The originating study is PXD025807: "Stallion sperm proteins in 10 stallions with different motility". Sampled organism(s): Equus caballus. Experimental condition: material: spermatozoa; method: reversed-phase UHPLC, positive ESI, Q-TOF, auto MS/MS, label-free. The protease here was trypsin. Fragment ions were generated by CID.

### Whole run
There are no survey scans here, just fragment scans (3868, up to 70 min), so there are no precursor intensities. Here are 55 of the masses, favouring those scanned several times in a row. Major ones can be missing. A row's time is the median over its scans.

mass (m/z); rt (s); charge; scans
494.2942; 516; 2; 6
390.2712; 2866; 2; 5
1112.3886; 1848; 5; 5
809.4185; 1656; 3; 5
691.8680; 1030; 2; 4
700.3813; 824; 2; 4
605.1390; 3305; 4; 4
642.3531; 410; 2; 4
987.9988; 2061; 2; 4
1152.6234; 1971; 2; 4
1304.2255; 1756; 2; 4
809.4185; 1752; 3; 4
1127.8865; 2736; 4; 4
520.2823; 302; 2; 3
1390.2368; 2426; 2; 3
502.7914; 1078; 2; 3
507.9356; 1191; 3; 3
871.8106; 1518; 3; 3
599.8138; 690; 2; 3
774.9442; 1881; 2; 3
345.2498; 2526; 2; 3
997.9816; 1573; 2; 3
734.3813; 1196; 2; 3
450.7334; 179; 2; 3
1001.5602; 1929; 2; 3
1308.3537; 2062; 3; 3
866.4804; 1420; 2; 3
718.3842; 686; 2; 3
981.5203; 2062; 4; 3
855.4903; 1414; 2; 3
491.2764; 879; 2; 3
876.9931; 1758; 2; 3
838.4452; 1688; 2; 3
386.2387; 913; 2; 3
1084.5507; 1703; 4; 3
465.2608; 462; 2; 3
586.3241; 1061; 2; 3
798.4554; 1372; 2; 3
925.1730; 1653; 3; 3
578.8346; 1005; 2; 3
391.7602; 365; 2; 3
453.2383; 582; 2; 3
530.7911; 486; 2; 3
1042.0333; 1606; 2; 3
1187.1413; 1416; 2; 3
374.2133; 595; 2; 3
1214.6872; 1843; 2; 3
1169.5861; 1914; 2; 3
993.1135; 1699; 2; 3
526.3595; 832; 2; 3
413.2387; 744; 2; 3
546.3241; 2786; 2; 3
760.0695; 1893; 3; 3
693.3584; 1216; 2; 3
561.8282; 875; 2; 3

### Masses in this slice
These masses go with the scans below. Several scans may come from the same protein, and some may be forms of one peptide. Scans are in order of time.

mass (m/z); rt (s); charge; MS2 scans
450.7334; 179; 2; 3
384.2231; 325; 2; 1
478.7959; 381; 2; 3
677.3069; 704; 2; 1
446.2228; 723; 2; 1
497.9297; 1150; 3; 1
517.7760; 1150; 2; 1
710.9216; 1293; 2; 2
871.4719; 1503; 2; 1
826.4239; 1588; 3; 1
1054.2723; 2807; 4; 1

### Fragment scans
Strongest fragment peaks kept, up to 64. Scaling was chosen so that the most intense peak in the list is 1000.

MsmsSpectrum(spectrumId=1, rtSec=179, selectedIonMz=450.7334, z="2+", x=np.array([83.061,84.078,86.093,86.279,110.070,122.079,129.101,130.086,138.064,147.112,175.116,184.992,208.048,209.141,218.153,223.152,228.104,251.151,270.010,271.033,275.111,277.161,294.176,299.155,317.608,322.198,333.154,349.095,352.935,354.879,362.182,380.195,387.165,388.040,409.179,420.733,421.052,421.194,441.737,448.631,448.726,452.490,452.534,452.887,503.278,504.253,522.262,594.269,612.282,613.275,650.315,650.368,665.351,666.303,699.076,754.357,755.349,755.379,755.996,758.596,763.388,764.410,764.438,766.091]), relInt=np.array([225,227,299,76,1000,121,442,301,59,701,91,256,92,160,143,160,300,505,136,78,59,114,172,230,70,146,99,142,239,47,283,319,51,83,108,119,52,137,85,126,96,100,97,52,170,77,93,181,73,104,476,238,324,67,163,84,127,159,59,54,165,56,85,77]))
Fragment matches: y(1) +K 147.112; y(2) +A 218.153; y(6) 650.315; y(7) +L 763.388; b(2) +HL 251.151; b(3) +E 380.195; b(5) +MT 612.282; b(7) +AA 754.357; y(1)-NH3 130.086; y(5)-NH3 504.253; b(3)-H2O 362.182; b(5)-H2O 594.269; b(6)-H2O(2+) 333.154; a(2) 223.152; p-H2O(2+) 441.737; H immonium 110.070
Call: HLEMTAAK
Chance of being right: 0.99

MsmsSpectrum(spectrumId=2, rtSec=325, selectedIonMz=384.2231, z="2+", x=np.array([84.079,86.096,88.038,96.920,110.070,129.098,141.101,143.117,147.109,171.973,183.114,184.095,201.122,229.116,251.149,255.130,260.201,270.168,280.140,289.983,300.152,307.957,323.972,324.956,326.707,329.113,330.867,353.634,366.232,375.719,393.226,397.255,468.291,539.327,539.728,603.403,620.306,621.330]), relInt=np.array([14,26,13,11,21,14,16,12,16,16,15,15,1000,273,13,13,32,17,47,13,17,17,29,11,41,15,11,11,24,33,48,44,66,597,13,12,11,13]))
Fragment matches: y(1) +K 147.109; y(2) +I 260.201; y(3) +H 397.255; y(4) +A 468.291; y(5) +A 539.327; y(5)(2+) 270.168; y(6)(2+) +I 326.707; b(2) +DI 229.116; b(3) +A 300.152; b(6) +AHI 621.330; a(1) 88.038; a(2) 201.122; internal HI 251.149; internal AAH 280.140; L/I immonium 86.096; H immonium 110.070
Call: DIAAHIK
Chance of being right: 0.99

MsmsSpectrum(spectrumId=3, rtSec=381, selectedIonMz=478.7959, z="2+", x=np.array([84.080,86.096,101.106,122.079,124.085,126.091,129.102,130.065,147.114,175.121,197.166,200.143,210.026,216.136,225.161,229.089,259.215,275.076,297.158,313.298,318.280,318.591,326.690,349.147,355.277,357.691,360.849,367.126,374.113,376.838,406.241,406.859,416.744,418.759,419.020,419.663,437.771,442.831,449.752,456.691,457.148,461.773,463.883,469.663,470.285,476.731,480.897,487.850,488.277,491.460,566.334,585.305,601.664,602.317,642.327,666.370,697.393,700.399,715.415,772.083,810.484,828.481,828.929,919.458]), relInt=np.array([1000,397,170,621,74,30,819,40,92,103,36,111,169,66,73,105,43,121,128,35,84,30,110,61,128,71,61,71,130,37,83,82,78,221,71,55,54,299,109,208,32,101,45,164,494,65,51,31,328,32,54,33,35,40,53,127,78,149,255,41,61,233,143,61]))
Fragment matches: y(1) +K 147.114; y(4) +NNI 488.277; y(5) +N 602.317; y(6) +L 715.415; y(7) +L 828.481; b(3) +KLL 355.277; b(6) +NNN 697.393; b(7) +I 810.484; y(1)-H2O 129.102; y(5)-NH3 585.305; y(7)-NH3(2+) 406.241; b(2)-NH3 225.161; b(5)-NH3 566.334; a(1) 101.106; p-NH3(2+) 470.285; K-NH3 immonium 84.080; L/I immonium 86.096
Call: KLLNNNIK
Chance of being right: 0.99

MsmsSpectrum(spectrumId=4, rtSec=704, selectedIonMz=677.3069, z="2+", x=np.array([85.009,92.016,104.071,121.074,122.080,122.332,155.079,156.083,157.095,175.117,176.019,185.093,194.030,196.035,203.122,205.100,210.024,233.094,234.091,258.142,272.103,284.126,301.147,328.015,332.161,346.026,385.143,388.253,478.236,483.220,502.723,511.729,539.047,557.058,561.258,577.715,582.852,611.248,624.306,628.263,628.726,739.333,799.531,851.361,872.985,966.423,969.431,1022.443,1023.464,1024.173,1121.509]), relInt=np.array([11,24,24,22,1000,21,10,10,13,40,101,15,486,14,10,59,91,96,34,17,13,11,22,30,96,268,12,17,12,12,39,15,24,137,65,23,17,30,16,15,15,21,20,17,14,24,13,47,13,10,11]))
Fragment matches: y(1) +R 175.117; y(5) 624.306; y(6) +D 739.333; y(8)(2+) +PE 483.220; y(9) +G 1022.443; y(9)(2+) 511.729; y(10) +V 1121.509; y(10)(2+) 561.258; b(2) +TM 233.094; b(3) +V 332.161; y(4)-H2O 478.236; y(7)-NH3 851.361; y(9)-H2O(2+) 502.723; a(2) 205.100
Call: TMVGPEDQGTYR
Chance of being right: 0.99

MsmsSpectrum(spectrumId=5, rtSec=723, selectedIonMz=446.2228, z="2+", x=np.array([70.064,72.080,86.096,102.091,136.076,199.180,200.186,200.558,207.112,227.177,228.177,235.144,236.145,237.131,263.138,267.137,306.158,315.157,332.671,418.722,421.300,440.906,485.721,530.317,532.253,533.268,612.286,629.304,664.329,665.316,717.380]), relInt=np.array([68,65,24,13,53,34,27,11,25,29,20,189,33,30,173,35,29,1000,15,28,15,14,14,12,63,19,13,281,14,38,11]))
Fragment matches: y(2) +MR 306.158; y(4) +PE 532.253; y(5) +P 629.304; y(5)(2+) 315.157; b(2) +YV 263.138; y(5)-NH3 612.286; a(2) 235.144; P immonium 70.064; V immonium 72.080; Y immonium 136.076
Call: YVPPEMR
Chance of being right: 0.80

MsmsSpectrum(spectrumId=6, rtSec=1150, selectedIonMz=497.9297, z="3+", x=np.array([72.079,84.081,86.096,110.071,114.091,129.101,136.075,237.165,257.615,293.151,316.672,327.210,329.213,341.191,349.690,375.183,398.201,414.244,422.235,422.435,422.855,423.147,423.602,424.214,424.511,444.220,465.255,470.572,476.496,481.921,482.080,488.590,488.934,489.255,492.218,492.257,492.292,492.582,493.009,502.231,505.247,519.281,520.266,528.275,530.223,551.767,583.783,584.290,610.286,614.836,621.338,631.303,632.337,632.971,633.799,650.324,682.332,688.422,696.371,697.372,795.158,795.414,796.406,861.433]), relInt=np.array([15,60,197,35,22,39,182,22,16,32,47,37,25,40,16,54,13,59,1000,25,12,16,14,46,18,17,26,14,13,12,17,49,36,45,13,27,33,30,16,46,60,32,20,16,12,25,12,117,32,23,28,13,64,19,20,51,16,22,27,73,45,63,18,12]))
Fragment matches: y(3) +GHK 341.191; y(5) +GW 584.290; y(6) +I 697.372; y(11)(2+) 682.332; b(5) 632.337; b(5)(2+) 316.672; b(6)(2+) +Y 398.201; y(1)-H2O 129.101; b(4)-NH3 502.231; p-NH3(3+) 492.257; K-NH3 immonium 84.081; L/I immonium 86.096; H immonium 110.071; Y immonium 136.075
Call: KFENIYIGWGHK
Chance of being right: 0.90

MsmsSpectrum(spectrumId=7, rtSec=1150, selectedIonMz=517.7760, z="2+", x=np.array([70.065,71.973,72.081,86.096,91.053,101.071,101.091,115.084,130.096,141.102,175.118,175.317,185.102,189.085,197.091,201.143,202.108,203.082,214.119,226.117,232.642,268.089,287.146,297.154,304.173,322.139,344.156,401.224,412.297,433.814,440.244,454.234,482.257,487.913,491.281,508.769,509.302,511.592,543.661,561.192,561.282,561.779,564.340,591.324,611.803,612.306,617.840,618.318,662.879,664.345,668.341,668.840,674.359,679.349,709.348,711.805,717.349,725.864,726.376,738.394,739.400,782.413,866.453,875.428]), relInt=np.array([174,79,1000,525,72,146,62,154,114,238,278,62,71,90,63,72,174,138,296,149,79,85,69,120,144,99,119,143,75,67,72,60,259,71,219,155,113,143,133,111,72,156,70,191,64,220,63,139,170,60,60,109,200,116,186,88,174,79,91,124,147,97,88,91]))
Fragment matches: y(1) +R 175.118; y(5) 591.324; y(6) +F 738.394; y(7) +Q 866.453; y(8)(2+) +P 482.257; b(3) +APQ 297.154; a(2) 141.102; p-H2O(2+) 508.769; P immonium 70.065; L/I immonium 86.096; Q immonium 101.071
Call: APQFTMLAR
Chance of being right: 0.99

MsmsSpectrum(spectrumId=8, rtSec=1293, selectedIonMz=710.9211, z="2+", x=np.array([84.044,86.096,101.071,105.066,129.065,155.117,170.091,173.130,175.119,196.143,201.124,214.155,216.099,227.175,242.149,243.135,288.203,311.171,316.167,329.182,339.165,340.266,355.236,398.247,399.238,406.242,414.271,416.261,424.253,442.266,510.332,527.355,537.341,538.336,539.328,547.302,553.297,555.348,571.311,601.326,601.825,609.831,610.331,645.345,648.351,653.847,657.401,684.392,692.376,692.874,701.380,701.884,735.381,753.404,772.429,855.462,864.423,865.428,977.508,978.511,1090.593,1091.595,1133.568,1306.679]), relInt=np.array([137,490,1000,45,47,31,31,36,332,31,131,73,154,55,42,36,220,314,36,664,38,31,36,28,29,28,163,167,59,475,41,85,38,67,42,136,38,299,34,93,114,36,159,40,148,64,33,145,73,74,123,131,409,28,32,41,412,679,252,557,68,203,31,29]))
Fragment matches: -
Call: unknown
Some peaks fit a peptide that may have been co-isolated: LSQLLESTMQIR, charge 2, m/z 709.89; its peaks: y(1) 175.119; b(2) 201.124; y(2) 288.203; b(3) 329.182; y(3) 416.261; b(4) 442.266; y(4) 547.302; b(5) 555.348; y(5) 648.351; b(6) 684.392; y(6) 735.381; y(7) 864.423; y(8) 977.508; y(9) 1090.593

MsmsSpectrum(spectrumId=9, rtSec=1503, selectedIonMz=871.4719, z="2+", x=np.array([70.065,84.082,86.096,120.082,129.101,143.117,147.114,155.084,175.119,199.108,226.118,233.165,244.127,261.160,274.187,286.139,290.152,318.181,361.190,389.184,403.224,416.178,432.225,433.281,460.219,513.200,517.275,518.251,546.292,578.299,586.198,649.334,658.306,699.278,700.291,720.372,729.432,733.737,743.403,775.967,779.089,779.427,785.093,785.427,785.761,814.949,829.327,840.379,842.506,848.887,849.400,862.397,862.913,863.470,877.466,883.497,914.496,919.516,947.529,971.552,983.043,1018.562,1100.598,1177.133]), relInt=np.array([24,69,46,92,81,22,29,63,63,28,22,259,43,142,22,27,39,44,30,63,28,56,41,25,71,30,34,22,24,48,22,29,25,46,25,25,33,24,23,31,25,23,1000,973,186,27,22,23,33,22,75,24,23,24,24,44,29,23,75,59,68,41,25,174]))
Fragment matches: y(1) +R 175.119; y(4) +LND 517.275; y(6) +IV 729.432; y(7) +I 842.506; y(8) +E 971.552; b(2) +DK 244.127; b(4) +GD 416.178; b(6) +LE 658.306; b(2)-H2O 226.118; K-NH3 immonium 84.082; L/I immonium 86.096
Call: DKGDLELEIIVLNDR
Chance of being right: 0.90

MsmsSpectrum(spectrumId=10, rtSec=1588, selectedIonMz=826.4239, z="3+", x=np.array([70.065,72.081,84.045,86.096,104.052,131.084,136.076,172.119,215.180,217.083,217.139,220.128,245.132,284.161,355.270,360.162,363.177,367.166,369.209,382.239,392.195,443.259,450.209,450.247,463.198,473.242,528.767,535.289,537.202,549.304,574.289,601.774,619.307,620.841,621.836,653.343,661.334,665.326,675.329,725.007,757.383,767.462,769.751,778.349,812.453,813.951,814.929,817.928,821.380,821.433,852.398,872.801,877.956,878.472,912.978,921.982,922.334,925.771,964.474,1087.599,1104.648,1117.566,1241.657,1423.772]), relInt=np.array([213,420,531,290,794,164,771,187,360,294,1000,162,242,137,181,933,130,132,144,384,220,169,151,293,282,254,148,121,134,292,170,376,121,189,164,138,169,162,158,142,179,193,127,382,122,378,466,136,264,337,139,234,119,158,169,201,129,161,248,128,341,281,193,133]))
Fragment matches: y(11)(2+) 620.841; y(14)(2+) +SSV 757.383; y(15)(2+) +I 813.951; y(16)(2+) +Q 877.956; b(2) +ML 245.132; b(3) +D 360.162; b(4) +L 473.242; b(8) 964.474; y(17)-NH3(2+) 912.978; a(2) 217.139; internal SVP 284.161; P immonium 70.065; V immonium 72.081; Q-NH3 immonium 84.045; L/I immonium 86.096; M immonium 104.052; Y immonium 136.076
Call: MLDLYSQISSVPIGYNHPALMK
Chance of being right: 0.90

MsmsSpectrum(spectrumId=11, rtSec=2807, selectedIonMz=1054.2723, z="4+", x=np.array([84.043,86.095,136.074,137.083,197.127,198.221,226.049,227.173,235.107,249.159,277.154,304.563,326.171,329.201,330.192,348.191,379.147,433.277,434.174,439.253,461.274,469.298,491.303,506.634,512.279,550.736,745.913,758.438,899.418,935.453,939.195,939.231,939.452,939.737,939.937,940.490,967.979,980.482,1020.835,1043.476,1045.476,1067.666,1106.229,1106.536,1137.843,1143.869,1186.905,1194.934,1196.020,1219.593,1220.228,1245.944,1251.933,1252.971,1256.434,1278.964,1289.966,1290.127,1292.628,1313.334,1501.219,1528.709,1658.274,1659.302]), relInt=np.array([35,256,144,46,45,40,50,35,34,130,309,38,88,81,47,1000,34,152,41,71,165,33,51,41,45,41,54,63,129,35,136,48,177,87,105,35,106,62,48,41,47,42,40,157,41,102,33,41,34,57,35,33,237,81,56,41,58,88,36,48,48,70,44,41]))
Fragment matches: y(7) 758.438; y(27)(2+) 1528.709; y(29)(2+) +MQ 1658.274; y(32)(3+) +VEI 1219.593; y(33)(3+) +P 1251.933; y(35)(3+) +AI 1313.334; b(2) +IY 277.154; b(3) +A 348.191; b(4) +I 461.274; a(2) 249.159; internal PV 197.127; internal YA 235.107; internal PVE 326.171; internal IPVE 439.253; E-H2O immonium 84.043; L/I immonium 86.095; Y immonium 136.074
Call: IYAIPVEIMQGTGEELFDHIVSC[Carbamidomethyl]ISDFLDYMGIKGPR
Chance of being right: 0.60

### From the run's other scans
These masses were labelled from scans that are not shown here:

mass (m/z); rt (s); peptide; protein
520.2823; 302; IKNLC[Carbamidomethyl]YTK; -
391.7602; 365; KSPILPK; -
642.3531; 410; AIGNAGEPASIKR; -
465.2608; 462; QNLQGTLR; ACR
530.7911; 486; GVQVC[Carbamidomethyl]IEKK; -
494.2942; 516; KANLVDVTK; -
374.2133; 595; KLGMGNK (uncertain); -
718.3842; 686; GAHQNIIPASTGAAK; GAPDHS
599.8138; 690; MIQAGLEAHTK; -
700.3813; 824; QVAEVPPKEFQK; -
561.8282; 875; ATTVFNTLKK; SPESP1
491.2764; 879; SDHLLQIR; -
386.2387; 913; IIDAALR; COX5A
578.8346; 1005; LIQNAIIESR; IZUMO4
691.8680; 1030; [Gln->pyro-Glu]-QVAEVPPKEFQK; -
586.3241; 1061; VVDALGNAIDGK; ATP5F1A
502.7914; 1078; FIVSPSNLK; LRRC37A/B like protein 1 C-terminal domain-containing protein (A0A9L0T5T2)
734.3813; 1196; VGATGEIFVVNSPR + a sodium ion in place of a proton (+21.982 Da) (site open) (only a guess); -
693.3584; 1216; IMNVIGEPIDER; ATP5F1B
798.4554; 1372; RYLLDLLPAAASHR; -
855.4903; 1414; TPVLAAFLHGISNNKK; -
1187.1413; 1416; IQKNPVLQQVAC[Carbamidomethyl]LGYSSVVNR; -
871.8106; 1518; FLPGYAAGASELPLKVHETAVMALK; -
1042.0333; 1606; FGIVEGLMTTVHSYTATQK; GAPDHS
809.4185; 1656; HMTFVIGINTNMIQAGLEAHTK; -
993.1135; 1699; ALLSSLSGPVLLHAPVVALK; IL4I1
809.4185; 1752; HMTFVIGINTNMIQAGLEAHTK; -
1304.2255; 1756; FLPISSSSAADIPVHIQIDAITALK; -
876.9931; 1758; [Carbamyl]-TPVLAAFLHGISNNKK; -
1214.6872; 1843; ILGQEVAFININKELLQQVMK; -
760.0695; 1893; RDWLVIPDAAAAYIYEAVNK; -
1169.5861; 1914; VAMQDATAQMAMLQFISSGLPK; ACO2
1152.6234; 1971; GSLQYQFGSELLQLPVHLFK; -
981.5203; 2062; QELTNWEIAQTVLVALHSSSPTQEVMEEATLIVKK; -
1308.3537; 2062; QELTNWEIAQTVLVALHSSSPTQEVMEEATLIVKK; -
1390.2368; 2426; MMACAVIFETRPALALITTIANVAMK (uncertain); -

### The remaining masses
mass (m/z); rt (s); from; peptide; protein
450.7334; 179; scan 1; HLEMTAAK; AKAP4
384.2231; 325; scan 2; DIAAHIK; Dynein light chain (A0A9L0RNR2)
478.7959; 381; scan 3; KLLNNNIK; SPESP1
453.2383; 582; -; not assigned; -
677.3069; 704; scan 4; TMVGPEDQGTYR; IZUMO1
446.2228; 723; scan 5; YVPPEMR (uncertain); SPESP1, if the peptide is right
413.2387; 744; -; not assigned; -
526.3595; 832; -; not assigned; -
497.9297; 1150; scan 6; KFENIYIGWGHK; RSPH6A
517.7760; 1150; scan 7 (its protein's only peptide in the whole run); APQFTMLAR; CIMAP1B (rests on one peptide)
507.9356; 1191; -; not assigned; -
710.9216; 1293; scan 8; not assigned; -
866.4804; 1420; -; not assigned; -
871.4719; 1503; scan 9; DKGDLELEIIVLNDR; ODF2
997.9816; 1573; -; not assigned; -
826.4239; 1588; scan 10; MLDLYSQISSVPIGYNHPALMK; ABAT
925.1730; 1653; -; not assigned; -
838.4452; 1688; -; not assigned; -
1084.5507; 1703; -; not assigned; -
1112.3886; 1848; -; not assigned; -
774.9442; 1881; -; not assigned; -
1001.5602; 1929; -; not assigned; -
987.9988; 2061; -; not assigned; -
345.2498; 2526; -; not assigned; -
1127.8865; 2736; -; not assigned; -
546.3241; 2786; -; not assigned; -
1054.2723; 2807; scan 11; IYAIPVEIMQGTGEELFDHIVSC[Carbamidomethyl]ISDFLDYMGIKGPR (uncertain); HK1, if the peptide is right
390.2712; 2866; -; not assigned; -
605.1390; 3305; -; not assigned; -